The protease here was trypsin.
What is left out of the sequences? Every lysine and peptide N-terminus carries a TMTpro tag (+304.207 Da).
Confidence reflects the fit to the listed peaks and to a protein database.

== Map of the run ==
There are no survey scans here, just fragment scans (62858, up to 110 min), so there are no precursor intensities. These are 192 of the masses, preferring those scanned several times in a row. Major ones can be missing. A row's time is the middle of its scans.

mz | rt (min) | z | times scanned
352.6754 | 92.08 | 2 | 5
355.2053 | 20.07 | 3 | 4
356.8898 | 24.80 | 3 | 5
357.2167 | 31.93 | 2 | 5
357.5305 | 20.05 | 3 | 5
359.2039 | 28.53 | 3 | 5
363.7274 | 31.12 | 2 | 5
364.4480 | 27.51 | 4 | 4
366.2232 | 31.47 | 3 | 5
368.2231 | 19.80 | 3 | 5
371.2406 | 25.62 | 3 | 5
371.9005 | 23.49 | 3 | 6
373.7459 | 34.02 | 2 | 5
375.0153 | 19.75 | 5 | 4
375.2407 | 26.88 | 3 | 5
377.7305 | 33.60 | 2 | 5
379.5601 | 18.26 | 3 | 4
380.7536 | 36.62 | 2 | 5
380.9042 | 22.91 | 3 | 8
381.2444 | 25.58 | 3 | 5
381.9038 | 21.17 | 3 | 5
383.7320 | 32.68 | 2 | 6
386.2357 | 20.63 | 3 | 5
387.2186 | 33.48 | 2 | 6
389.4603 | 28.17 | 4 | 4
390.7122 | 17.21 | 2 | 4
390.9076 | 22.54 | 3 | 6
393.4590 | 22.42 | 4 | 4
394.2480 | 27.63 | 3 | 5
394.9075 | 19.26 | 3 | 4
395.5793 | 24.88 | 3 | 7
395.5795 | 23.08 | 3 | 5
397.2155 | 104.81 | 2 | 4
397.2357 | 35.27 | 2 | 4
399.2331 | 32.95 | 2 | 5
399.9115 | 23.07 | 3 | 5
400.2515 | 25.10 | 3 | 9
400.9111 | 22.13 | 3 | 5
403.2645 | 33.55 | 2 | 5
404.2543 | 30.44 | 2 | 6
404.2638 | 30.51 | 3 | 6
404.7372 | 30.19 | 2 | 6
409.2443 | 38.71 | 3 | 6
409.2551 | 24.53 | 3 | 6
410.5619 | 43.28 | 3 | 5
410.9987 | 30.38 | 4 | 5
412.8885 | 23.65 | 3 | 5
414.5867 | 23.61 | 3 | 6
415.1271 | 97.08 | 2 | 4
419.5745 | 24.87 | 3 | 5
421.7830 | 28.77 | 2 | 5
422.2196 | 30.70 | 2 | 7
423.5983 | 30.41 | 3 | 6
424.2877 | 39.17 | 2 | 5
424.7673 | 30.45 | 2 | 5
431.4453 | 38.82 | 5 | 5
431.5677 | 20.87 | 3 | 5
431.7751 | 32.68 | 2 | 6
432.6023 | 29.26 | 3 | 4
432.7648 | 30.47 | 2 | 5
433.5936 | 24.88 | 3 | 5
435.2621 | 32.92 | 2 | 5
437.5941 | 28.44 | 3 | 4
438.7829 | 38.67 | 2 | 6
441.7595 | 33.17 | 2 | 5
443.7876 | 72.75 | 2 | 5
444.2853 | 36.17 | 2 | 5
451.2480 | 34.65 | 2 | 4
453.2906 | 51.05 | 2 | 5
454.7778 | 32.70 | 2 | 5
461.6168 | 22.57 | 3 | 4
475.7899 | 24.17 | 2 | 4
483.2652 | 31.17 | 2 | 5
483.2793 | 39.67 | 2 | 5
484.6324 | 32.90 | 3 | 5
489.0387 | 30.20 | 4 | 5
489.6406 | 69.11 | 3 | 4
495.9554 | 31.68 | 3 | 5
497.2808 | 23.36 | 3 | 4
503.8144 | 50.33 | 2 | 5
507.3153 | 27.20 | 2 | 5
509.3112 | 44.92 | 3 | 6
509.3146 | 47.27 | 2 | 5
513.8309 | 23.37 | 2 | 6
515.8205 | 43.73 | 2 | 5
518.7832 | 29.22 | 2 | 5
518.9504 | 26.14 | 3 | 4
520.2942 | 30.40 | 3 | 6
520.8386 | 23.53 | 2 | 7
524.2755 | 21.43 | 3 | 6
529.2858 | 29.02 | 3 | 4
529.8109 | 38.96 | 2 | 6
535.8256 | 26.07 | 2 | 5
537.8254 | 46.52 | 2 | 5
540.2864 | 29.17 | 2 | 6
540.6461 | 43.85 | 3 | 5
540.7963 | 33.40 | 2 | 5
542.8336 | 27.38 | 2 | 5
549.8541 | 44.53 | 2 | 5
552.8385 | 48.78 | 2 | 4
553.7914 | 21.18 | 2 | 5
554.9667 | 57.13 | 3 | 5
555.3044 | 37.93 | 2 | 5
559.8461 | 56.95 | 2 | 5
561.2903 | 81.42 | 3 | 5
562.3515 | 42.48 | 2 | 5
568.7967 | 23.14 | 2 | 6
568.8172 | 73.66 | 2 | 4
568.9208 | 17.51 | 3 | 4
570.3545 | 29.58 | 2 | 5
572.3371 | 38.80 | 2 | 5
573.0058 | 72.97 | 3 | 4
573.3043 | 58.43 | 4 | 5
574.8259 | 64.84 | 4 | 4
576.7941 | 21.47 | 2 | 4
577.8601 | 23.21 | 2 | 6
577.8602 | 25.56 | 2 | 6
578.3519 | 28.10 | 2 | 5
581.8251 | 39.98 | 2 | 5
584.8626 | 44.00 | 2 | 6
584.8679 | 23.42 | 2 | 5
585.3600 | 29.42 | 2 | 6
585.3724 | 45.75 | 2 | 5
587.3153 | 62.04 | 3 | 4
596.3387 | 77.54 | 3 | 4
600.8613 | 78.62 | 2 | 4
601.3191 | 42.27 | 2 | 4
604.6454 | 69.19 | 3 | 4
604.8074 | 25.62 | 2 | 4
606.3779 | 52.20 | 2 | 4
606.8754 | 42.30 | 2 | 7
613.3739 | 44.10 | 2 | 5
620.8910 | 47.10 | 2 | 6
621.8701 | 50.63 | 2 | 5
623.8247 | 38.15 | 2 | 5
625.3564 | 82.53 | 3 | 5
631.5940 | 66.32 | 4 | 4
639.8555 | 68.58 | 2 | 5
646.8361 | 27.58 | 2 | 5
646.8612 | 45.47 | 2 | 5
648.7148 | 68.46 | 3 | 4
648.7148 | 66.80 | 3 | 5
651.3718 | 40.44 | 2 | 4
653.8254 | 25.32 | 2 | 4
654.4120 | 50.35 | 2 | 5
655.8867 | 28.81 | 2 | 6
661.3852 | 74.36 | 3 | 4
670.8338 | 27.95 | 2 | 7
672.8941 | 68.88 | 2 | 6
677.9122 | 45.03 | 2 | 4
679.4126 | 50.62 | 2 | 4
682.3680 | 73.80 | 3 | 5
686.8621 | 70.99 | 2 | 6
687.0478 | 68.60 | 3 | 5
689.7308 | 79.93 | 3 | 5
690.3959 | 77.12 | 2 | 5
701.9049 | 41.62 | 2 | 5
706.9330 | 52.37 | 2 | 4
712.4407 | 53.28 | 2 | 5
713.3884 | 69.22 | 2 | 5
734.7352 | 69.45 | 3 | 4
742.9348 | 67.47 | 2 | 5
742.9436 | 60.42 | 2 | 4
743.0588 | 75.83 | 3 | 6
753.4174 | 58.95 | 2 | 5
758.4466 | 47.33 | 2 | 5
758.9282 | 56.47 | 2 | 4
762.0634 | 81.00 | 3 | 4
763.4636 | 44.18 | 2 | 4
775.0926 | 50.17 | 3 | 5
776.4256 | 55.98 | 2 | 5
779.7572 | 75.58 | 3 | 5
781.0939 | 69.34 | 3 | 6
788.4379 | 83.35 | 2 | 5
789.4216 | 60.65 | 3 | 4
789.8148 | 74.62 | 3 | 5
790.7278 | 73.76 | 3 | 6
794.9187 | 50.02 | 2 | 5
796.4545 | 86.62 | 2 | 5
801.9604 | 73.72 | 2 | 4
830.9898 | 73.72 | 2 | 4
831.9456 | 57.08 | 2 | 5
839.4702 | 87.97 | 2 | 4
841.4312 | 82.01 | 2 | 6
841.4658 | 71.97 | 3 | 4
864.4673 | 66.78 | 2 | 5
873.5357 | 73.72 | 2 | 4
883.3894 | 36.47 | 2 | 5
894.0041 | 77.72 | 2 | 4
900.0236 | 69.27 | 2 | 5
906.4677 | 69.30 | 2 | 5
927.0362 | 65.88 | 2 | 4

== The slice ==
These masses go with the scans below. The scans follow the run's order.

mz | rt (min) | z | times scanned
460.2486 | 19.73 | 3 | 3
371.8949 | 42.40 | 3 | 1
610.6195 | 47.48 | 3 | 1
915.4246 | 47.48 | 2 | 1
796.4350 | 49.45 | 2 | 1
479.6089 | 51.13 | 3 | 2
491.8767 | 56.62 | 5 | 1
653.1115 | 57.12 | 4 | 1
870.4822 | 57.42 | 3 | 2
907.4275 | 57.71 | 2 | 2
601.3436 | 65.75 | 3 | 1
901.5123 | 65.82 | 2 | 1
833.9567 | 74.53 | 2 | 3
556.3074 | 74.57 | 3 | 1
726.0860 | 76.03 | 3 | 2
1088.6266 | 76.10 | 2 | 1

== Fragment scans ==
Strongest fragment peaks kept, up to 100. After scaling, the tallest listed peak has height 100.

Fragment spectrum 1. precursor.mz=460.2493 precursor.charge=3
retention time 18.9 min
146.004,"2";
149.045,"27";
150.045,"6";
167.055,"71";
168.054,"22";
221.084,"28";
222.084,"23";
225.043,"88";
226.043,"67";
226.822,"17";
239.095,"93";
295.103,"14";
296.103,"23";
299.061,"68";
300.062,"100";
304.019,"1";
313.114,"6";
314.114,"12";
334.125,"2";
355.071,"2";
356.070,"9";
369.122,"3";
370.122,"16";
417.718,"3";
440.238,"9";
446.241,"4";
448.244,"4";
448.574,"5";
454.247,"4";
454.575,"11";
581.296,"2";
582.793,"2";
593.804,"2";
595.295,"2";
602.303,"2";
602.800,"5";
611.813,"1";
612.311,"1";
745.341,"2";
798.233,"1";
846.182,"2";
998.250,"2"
Proposed sequence: no confident match

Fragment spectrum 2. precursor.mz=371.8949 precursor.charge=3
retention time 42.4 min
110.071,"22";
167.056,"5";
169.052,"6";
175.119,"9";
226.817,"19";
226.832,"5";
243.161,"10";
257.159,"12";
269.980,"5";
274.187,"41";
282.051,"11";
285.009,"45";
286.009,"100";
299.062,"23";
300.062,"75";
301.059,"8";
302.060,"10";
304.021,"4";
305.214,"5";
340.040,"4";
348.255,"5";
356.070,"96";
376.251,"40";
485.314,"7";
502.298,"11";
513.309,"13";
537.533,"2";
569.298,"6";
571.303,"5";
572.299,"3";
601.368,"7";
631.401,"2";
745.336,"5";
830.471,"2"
Proposed sequence: AHVLDVR
P(correct): 70%
Ions assigned:
m/z 274.187: y2
m/z 376.251: b1
m/z 110.071: Imm-H
m/z 513.309: b2
m/z 257.159: b2++
m/z 502.298: y4
m/z 175.119: y1
m/z 485.314: a2
m/z 601.368: y5
m/z 305.214: whole tag
m/z 348.255: a1

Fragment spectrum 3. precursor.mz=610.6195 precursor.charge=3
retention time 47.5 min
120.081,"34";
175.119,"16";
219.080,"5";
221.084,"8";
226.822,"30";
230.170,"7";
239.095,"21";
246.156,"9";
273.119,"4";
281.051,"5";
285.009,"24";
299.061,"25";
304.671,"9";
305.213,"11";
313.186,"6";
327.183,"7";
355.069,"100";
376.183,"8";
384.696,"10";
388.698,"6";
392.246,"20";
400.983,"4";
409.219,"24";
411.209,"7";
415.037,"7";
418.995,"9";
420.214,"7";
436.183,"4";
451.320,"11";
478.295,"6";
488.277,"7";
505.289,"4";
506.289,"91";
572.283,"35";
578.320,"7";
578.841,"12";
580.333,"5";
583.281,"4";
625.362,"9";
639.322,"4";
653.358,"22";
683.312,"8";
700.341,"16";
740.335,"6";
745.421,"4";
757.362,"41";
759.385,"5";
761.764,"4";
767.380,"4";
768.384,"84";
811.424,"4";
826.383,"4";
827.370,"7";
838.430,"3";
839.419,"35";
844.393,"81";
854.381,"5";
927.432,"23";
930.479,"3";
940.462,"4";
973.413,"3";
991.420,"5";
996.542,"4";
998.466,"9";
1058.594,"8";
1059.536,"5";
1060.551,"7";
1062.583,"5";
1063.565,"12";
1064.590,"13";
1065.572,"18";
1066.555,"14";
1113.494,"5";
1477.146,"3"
Proposed sequence: SNFDAM[Oxidation]SGQYYAR
P(correct): 99%
Ions assigned:
m/z 506.289: b2
m/z 768.384: b4
m/z 844.393: y7
m/z 757.362: y6
m/z 839.419: b5
m/z 572.283: y4
m/z 120.081: Imm-F
m/z 409.219: y3
m/z 927.432: y8-CH4SO
m/z 653.358: b3
m/z 392.246: b1
m/z 700.341: y5
m/z 175.119: y1
m/z 305.213: whole tag
m/z 998.466: y9-CH4SO
m/z 246.156: y2
m/z 625.362: a3
m/z 683.312: y5-NH3
m/z 827.370: y7-NH3
m/z 488.277: b2-H2O
m/z 478.295: a2
m/z 740.335: y6-NH3
m/z 1113.494: y10-CH4SO
m/z 219.080: internal AM[Oxidation]
m/z 991.420: y8
m/z 273.119: internal SGQ
m/z 826.383: y7-H2O
m/z 811.424: a5
m/z 436.183: internal SGQY
m/z 973.413: y8-H2O

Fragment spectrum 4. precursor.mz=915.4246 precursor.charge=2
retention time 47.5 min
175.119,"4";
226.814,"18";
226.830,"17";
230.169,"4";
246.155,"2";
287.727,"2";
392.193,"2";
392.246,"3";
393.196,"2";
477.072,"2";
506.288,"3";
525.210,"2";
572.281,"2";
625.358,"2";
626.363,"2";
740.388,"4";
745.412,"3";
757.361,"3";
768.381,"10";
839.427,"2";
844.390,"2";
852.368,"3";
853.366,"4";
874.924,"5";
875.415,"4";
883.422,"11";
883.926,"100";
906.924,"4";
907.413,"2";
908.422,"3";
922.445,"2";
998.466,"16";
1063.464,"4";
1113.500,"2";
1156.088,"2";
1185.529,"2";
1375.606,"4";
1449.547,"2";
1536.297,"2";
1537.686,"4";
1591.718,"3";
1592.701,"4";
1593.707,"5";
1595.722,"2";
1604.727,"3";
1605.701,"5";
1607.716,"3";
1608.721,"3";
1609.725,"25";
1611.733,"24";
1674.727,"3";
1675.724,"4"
Same neutral mass as scan 3, in a different charge state and at about the same time. Shared peaks include that scan's b2, b4, b5, y1, y2, y4, y6 and y7.
Proposed sequence: SNFDAM[Oxidation]SGQYYAR
P(correct): 90%
Ions assigned:
m/z 998.466: y9-CH4SO
m/z 883.422: prec-CH4SO++
m/z 768.381: b4
m/z 175.119: y1
m/z 740.388: a4
m/z 392.246: b1
m/z 757.361: y6
m/z 506.288: b2
m/z 844.390: y7
m/z 839.427: b5
m/z 572.281: y4
m/z 392.193: y3-NH3
m/z 246.155: y2
m/z 625.358: a3

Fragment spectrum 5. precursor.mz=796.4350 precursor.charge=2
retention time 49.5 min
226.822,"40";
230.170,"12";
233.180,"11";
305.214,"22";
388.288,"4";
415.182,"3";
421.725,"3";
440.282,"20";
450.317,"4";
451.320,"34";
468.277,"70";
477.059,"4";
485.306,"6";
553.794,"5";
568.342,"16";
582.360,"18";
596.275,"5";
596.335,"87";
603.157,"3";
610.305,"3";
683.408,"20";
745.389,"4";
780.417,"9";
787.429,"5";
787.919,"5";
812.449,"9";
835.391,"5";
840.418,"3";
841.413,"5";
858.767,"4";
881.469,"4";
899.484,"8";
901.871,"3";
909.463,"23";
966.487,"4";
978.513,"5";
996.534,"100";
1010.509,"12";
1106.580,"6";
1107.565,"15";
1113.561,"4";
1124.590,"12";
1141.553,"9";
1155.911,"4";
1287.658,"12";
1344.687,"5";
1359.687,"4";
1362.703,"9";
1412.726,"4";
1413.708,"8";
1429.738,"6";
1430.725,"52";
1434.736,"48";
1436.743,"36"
Proposed sequence: YQPSETMK
P(correct): 99%
Ions assigned:
m/z 996.534: y6
m/z 596.335: b2
m/z 468.277: b1
m/z 451.320: y1
m/z 909.463: b5
m/z 305.214: whole tag
m/z 683.408: y3
m/z 440.282: a1
m/z 582.360: y2
m/z 568.342: a2
m/z 1107.565: y7-NH3
m/z 1124.590: y7
m/z 1010.509: b6
m/z 1141.553: b7
m/z 780.417: b4
m/z 812.449: y4
m/z 899.484: y5
m/z 1106.580: y7-H2O
m/z 787.429: prec-H2O++
m/z 787.919: prec-NH3++
m/z 553.794: y7-H2O++
m/z 881.469: y5-H2O
m/z 1113.561: a7
m/z 415.182: internal PSET

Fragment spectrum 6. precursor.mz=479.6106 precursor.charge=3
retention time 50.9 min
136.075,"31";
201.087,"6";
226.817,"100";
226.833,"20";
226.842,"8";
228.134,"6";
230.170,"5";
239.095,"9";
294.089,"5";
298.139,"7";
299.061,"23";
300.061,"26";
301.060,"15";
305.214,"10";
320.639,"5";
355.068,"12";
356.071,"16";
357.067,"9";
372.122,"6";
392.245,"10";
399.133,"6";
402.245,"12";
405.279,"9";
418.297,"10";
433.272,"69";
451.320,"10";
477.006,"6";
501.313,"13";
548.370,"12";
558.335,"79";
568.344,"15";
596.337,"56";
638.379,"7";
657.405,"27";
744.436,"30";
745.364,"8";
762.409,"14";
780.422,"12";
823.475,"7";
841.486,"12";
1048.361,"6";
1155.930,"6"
Proposed sequence: QYPSVGVVQR
P(correct): 99%
Ions assigned:
m/z 558.335: y5
m/z 433.272: b1
m/z 596.337: b2
m/z 136.075: Imm-Y
m/z 744.436: y7
m/z 657.405: y6
m/z 568.344: a2
m/z 762.409: b4-H2O
m/z 501.313: y4
m/z 841.486: y8
m/z 402.245: y3
m/z 780.422: b4
m/z 305.214: whole tag
m/z 405.279: a1
m/z 823.475: y8-H2O
m/z 228.134: internal VQ

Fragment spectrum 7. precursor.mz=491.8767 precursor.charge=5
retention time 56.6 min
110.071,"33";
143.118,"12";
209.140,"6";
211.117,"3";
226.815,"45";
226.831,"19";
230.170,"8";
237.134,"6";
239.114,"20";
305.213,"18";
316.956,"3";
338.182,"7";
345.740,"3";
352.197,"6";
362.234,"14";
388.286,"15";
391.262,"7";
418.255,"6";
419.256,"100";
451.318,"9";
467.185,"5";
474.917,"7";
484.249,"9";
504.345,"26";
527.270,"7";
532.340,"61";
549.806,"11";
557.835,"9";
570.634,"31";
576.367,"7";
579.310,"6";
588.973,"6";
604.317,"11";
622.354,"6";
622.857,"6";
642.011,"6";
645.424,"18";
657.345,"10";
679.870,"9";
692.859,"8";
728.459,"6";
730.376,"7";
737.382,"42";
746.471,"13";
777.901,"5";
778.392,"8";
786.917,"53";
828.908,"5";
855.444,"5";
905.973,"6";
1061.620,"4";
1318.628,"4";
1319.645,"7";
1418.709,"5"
Proposed sequence: GGILTHVDDEERHKAGI
P(correct): 99%
Ions assigned:
m/z 419.256: b2
m/z 532.340: b3
m/z 786.917: y11++
m/z 737.382: y10++
m/z 110.071: Imm-H
m/z 570.634: y12+++
m/z 504.345: a3
m/z 239.114: internal TH
m/z 645.424: b4
m/z 305.213: whole tag
m/z 362.234: b1
m/z 746.471: b5
m/z 604.317: y13+++
m/z 557.835: y7++
m/z 679.870: y9++
m/z 391.262: a2
m/z 338.182: internal THV
m/z 642.011: y14+++
m/z 237.134: internal HV
m/z 622.857: y8++ iso1
m/z 352.197: internal LTH
m/z 622.354: y8++
m/z 728.459: b5-H2O
m/z 209.140: internal HV-CO
m/z 905.973: y13++
m/z 467.185: internal HVDD
m/z 855.444: y12++
m/z 211.117: internal TH-CO

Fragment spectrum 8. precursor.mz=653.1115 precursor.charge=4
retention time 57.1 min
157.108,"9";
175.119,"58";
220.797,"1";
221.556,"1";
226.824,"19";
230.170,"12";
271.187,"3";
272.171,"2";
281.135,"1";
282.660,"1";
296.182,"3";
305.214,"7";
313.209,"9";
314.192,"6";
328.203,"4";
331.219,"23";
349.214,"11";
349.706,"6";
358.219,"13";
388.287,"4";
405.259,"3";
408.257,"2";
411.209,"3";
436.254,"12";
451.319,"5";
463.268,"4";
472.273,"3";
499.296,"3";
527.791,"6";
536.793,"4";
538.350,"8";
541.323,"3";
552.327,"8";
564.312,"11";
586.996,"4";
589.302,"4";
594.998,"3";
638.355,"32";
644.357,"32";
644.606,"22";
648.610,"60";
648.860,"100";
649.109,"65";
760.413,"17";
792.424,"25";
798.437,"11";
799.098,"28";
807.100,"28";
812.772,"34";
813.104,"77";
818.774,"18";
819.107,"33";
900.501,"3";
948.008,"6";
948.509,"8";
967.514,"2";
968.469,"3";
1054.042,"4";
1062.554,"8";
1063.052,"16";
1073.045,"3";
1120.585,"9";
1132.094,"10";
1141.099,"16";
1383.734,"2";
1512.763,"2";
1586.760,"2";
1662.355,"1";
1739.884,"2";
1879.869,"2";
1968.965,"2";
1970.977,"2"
Proposed sequence: MQIDSKPEELDRLDRR
P(correct): 99%
Ions assigned:
m/z 648.860: prec-NH3++++
m/z 649.109: prec-NH3++++ iso1
m/z 648.610: prec-H2O++++
m/z 175.119: y1
m/z 792.424: b4
m/z 331.219: y2
m/z 760.413: b14+++
m/z 358.219: y5++
m/z 436.254: b1
m/z 349.214: y5-H2O++
m/z 564.312: b2
m/z 313.209: y2-H2O
m/z 157.108: y1-H2O
m/z 948.509: b11++ iso1
m/z 305.214: whole tag
m/z 349.706: y5-NH3++
m/z 314.192: y2-NH3
m/z 527.791: y8-H2O++
m/z 948.008: b11++
m/z 463.268: y7-H2O++
m/z 536.793: y8++
m/z 900.501: y12-H2O++
m/z 541.323: y4-H2O
m/z 472.273: y7++
m/z 408.257: a1

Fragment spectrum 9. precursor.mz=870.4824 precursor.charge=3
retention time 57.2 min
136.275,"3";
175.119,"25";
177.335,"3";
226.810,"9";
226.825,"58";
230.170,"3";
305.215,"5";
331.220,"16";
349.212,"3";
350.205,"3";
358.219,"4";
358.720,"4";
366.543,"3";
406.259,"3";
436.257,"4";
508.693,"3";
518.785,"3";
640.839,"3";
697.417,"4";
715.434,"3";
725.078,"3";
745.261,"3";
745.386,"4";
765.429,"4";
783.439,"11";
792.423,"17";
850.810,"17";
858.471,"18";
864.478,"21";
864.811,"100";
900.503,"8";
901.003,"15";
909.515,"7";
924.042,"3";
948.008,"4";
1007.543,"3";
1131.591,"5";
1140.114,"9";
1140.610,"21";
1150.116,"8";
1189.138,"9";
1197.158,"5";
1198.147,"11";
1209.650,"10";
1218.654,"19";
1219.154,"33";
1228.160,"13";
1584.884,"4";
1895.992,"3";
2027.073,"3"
Same neutral mass as scan 8, in a different charge state and at about the same time. Recurring here: scan 8's b1, b4, b11++, y1, y2 and y5++.
Proposed sequence: MQIDSKPEELDRLDRR
P(correct): 90%
Ions assigned:
m/z 864.811: prec-NH3+++
m/z 175.119: y1
m/z 1140.610: b14++ iso1
m/z 864.478: prec-H2O+++
m/z 792.423: b4
m/z 331.220: y2
m/z 901.003: y12-NH3++
m/z 1209.650: b15-NH3++
m/z 1140.114: b14++
m/z 900.503: y12-H2O++
m/z 909.515: y12++
m/z 1131.591: b14-NH3++
m/z 305.215: whole tag
m/z 697.417: y5-H2O
m/z 436.257: b1
m/z 948.008: b11++
m/z 358.219: y5++
m/z 715.434: y5
m/z 349.212: y5-H2O++
m/z 640.839: y10-H2O++

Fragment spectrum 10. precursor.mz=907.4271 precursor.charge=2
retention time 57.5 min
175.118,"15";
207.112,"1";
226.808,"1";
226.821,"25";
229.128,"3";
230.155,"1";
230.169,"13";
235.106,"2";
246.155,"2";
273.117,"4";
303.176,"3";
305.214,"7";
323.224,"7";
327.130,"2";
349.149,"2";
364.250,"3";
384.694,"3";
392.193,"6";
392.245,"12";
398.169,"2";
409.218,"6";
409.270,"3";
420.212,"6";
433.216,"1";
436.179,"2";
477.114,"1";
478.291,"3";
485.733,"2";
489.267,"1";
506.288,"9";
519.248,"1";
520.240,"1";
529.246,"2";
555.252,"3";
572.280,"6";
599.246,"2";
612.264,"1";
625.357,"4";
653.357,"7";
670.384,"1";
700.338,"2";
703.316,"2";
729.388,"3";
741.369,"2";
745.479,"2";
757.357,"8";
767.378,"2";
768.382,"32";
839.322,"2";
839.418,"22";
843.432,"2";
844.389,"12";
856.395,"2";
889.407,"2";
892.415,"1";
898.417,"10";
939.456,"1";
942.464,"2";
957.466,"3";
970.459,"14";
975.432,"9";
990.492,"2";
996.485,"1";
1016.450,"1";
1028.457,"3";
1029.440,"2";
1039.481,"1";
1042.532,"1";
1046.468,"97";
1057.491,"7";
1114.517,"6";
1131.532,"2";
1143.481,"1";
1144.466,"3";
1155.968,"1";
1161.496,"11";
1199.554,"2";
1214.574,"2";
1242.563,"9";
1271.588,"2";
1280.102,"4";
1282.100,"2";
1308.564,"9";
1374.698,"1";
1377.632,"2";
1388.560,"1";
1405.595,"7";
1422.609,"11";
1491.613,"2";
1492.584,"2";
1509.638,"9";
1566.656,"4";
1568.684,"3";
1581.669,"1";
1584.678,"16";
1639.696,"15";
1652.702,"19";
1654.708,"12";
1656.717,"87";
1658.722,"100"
Compared with scan 4, the neutral mass is about 16.00 Da lighter. The peaks in common include scan 4's b2, b4, b5, y1, y2, y4, y6 and y7.
Proposed sequence: SNFDAMSGQYYAR
P(correct): 99%
Ions assigned:
m/z 1046.468: y9
m/z 768.382: b4
m/z 839.418: b5
m/z 175.118: y1
m/z 970.459: b6
m/z 392.245: b1
m/z 844.389: y7
m/z 1422.609: y12
m/z 1161.496: y10
m/z 898.417: prec-H2O++
m/z 1308.564: y11
m/z 1242.563: b9
m/z 975.432: y8
m/z 506.288: b2
m/z 757.357: y6
m/z 305.214: whole tag
m/z 653.357: b3
m/z 1057.491: b7
m/z 1114.517: b8
m/z 572.280: y4
m/z 409.218: y3
m/z 392.193: y3-NH3
m/z 273.117: internal SGQ
m/z 625.357: a3
m/z 555.252: y4-NH3
m/z 1028.457: y9-H2O
m/z 229.128: y2-NH3
m/z 364.250: a1
m/z 1144.466: y10-NH3
m/z 478.291: a2
m/z 1568.684: b11
m/z 942.464: a6
m/z 246.155: y2
m/z 349.149: internal GQY
m/z 327.130: internal YY
m/z 1214.574: a9
m/z 235.106: internal YA
m/z 1029.440: y9-NH3
m/z 700.338: y5
m/z 436.179: internal SGQY
m/z 398.169: internal YYA
m/z 1039.481: b7-H2O
m/z 207.112: internal YA-CO
m/z 1143.481: y10-H2O

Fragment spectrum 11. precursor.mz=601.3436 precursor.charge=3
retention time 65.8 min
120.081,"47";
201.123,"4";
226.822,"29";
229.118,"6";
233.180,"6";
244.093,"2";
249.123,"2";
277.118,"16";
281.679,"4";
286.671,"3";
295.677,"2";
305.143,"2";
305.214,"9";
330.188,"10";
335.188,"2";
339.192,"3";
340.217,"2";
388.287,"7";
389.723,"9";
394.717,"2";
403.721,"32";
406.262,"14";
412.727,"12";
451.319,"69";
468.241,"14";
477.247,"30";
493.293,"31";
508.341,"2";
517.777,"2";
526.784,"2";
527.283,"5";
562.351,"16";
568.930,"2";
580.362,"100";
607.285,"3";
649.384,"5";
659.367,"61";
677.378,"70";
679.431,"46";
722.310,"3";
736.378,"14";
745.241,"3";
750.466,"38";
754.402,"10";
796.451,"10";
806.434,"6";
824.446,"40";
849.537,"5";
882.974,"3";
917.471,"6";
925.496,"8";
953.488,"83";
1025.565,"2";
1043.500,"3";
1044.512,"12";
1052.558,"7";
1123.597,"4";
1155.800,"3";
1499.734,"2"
Proposed sequence: TSPSFEVAVEK
P(correct): 99%
Ions assigned:
m/z 580.362: y2
m/z 953.488: b6
m/z 677.378: b4
m/z 451.319: y1
m/z 659.367: b4-H2O
m/z 120.081: Imm-F
m/z 679.431: y3
m/z 824.446: b5
m/z 750.466: y4
m/z 493.293: b2
m/z 562.351: a3
m/z 277.118: internal FE
m/z 406.262: b1
m/z 796.451: a5
m/z 305.214: whole tag
m/z 925.496: a6
m/z 1052.558: b7
m/z 806.434: b5-H2O
m/z 229.118: internal EV
m/z 849.537: y5
m/z 649.384: a4
m/z 281.679: y2-H2O++
m/z 201.123: internal EV-CO
m/z 1123.597: b8
m/z 340.217: y3++
m/z 249.123: internal FE-CO

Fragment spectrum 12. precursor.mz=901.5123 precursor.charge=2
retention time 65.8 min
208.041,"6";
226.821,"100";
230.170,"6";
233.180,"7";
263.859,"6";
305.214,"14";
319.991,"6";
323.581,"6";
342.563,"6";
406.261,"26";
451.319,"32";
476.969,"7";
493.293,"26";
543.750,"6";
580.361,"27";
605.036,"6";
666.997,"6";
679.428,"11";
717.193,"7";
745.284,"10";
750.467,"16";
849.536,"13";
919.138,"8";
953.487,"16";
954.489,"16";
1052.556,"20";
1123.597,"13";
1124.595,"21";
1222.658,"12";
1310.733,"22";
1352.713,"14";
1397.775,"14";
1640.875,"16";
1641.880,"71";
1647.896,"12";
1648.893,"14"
The same neutral mass as scan 11, in a different charge state and at about the same time. The peaks in common include scan 11's b6, b7, b8, y1, y2, y3, y4 and y5.
Proposed sequence: TSPSFEVAVEK
P(correct): 99%
Ions assigned:
m/z 451.319: y1
m/z 580.361: y2
m/z 406.261: b1
m/z 493.293: b2
m/z 1052.556: b7
m/z 954.489: b6 iso1
m/z 750.467: y4
m/z 953.487: b6
m/z 305.214: whole tag
m/z 1123.597: b8
m/z 849.536: y5
m/z 1222.658: b9
m/z 679.428: y3

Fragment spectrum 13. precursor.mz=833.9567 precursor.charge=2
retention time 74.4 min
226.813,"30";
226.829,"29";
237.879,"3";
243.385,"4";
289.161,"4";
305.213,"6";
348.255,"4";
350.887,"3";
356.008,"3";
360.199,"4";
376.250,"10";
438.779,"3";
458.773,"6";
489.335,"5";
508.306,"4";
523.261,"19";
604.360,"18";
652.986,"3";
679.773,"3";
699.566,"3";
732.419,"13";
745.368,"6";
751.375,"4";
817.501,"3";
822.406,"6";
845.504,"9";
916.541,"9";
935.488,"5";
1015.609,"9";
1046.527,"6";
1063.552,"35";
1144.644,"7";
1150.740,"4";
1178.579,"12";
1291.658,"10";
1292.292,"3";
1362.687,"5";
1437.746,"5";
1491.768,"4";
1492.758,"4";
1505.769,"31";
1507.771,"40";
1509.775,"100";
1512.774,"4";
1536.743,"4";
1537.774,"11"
Proposed sequence: ALDQLAVEYAGGR
P(correct): 99%
Ions assigned:
m/z 1063.552: y10
m/z 523.261: y5
m/z 604.360: b3
m/z 732.419: b4
m/z 1178.579: y11
m/z 1291.658: y12
m/z 376.250: b1
m/z 916.541: b6
m/z 845.504: b5
m/z 1015.609: b7
m/z 1144.644: b8
m/z 822.406: y8
m/z 305.213: whole tag
m/z 1046.527: y10-NH3
m/z 489.335: b2
m/z 935.488: y9
m/z 360.199: y4
m/z 751.375: y7
m/z 348.255: a1
m/z 289.161: y3

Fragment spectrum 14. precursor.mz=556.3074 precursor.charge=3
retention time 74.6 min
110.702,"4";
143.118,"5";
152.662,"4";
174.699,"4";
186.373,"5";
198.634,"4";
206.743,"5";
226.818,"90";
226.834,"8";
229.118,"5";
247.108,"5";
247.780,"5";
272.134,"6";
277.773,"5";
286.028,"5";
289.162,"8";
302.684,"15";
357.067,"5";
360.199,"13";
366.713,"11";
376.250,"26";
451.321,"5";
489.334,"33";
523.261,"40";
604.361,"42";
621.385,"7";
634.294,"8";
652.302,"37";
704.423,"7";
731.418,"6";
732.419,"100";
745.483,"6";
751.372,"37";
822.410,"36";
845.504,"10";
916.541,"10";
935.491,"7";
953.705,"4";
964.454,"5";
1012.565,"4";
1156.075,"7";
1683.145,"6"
The same neutral mass as scan 13, in a different charge state and at about the same time. Recurring here: that scan's b5, b6, y3, y4, y5, y7, y8 and y9.
Proposed sequence: ALDQLAVEYAGGR
P(correct): 99%
Ions assigned:
m/z 732.419: b4
m/z 604.361: b3
m/z 523.261: y5
m/z 652.302: y6
m/z 751.372: y7
m/z 822.410: y8
m/z 489.334: b2
m/z 376.250: b1
m/z 360.199: y4
m/z 916.541: b6
m/z 845.504: b5
m/z 289.162: y3
m/z 634.294: y6-H2O
m/z 935.491: y9
m/z 704.423: a4
m/z 272.134: y3-NH3
m/z 229.118: internal LD

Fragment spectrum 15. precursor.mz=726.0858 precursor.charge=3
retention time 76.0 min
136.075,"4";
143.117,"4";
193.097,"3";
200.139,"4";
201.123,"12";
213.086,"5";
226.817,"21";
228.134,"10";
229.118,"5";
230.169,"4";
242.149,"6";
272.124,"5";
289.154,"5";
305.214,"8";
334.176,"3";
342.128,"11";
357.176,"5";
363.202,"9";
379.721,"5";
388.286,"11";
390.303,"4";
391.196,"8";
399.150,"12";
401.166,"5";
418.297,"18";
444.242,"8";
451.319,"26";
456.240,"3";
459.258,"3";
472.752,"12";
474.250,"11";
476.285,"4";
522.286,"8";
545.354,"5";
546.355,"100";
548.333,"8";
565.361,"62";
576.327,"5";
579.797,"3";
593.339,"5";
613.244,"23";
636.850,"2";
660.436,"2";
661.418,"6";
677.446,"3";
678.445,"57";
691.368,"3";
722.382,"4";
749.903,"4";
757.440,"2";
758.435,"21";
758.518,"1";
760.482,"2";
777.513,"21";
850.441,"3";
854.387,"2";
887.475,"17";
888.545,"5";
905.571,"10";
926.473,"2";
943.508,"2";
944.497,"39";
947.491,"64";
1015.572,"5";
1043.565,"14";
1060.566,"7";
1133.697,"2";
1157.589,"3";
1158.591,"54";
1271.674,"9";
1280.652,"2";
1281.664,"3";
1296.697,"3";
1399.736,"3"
Proposed sequence: LQPDEGVDIQVLNK
P(correct): 99%
Ions assigned:
m/z 546.355: b2
m/z 565.361: y2
m/z 678.445: y3
m/z 1158.591: b8
m/z 944.497: b6
m/z 451.319: y1
m/z 613.244: internal PDEGVD
m/z 777.513: y4
m/z 758.435: b4
m/z 418.297: b1
m/z 887.475: b5
m/z 1043.565: b7
m/z 399.150: internal PDEG
m/z 201.123: internal DI-CO
m/z 342.128: internal PDE
m/z 228.134: internal QV
m/z 905.571: y5
m/z 1271.674: b9
m/z 305.214: whole tag
m/z 548.333: y2-NH3
m/z 242.149: internal IQ
m/z 661.418: y3-NH3
m/z 401.166: internal DEGV
m/z 229.118: internal DI
m/z 888.545: y5-NH3
m/z 357.176: internal DIQ
m/z 1015.572: a7
m/z 213.086: internal PD
m/z 272.124: internal GVD
m/z 200.139: internal QV-CO
m/z 390.303: a1
m/z 1399.736: b10
m/z 456.240: internal VDIQ
m/z 760.482: y4-NH3
m/z 660.436: y3-H2O

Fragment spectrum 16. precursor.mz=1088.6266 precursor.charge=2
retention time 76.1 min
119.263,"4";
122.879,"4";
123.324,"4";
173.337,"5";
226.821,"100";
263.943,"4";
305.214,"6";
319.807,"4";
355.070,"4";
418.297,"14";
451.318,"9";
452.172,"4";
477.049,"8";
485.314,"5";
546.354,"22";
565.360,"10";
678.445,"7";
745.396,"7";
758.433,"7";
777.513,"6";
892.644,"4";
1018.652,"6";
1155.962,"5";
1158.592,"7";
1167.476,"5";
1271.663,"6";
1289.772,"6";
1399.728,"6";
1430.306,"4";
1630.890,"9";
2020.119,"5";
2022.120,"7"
The same neutral mass as scan 15, at another charge and at about the same time. The peaks in common include scan 15's b4, b8, b9, b10, y1, y2, y3 and y4.
Proposed sequence: LQPDEGVDIQVLNK
P(correct): 99%
Ions assigned:
m/z 546.354: b2
m/z 418.297: b1
m/z 565.360: y2
m/z 1630.890: y12
m/z 451.318: y1
m/z 678.445: y3
m/z 758.433: b4
m/z 1158.592: b8
m/z 1018.652: y6
m/z 1399.728: b10
m/z 777.513: y4
m/z 1271.663: b9
m/z 305.214: whole tag
m/z 1289.772: y9

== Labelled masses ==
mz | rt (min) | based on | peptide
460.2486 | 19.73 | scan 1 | unassigned
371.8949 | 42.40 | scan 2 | AHVLDVR (uncertain)
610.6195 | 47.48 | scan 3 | SNFDAM[Oxidation]SGQYYAR
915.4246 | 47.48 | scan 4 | SNFDAM[Oxidation]SGQYYAR
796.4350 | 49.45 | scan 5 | YQPSETMK
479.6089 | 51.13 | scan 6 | QYPSVGVVQR
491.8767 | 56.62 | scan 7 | GGILTHVDDEERHKAGI
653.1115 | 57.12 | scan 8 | MQIDSKPEELDRLDRR
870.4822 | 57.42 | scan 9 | MQIDSKPEELDRLDRR
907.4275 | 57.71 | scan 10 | SNFDAMSGQYYAR
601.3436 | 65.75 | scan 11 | TSPSFEVAVEK
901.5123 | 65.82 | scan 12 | TSPSFEVAVEK
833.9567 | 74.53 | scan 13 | ALDQLAVEYAGGR
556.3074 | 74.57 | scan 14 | ALDQLAVEYAGGR
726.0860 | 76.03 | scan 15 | LQPDEGVDIQVLNK
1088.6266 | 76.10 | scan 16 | LQPDEGVDIQVLNK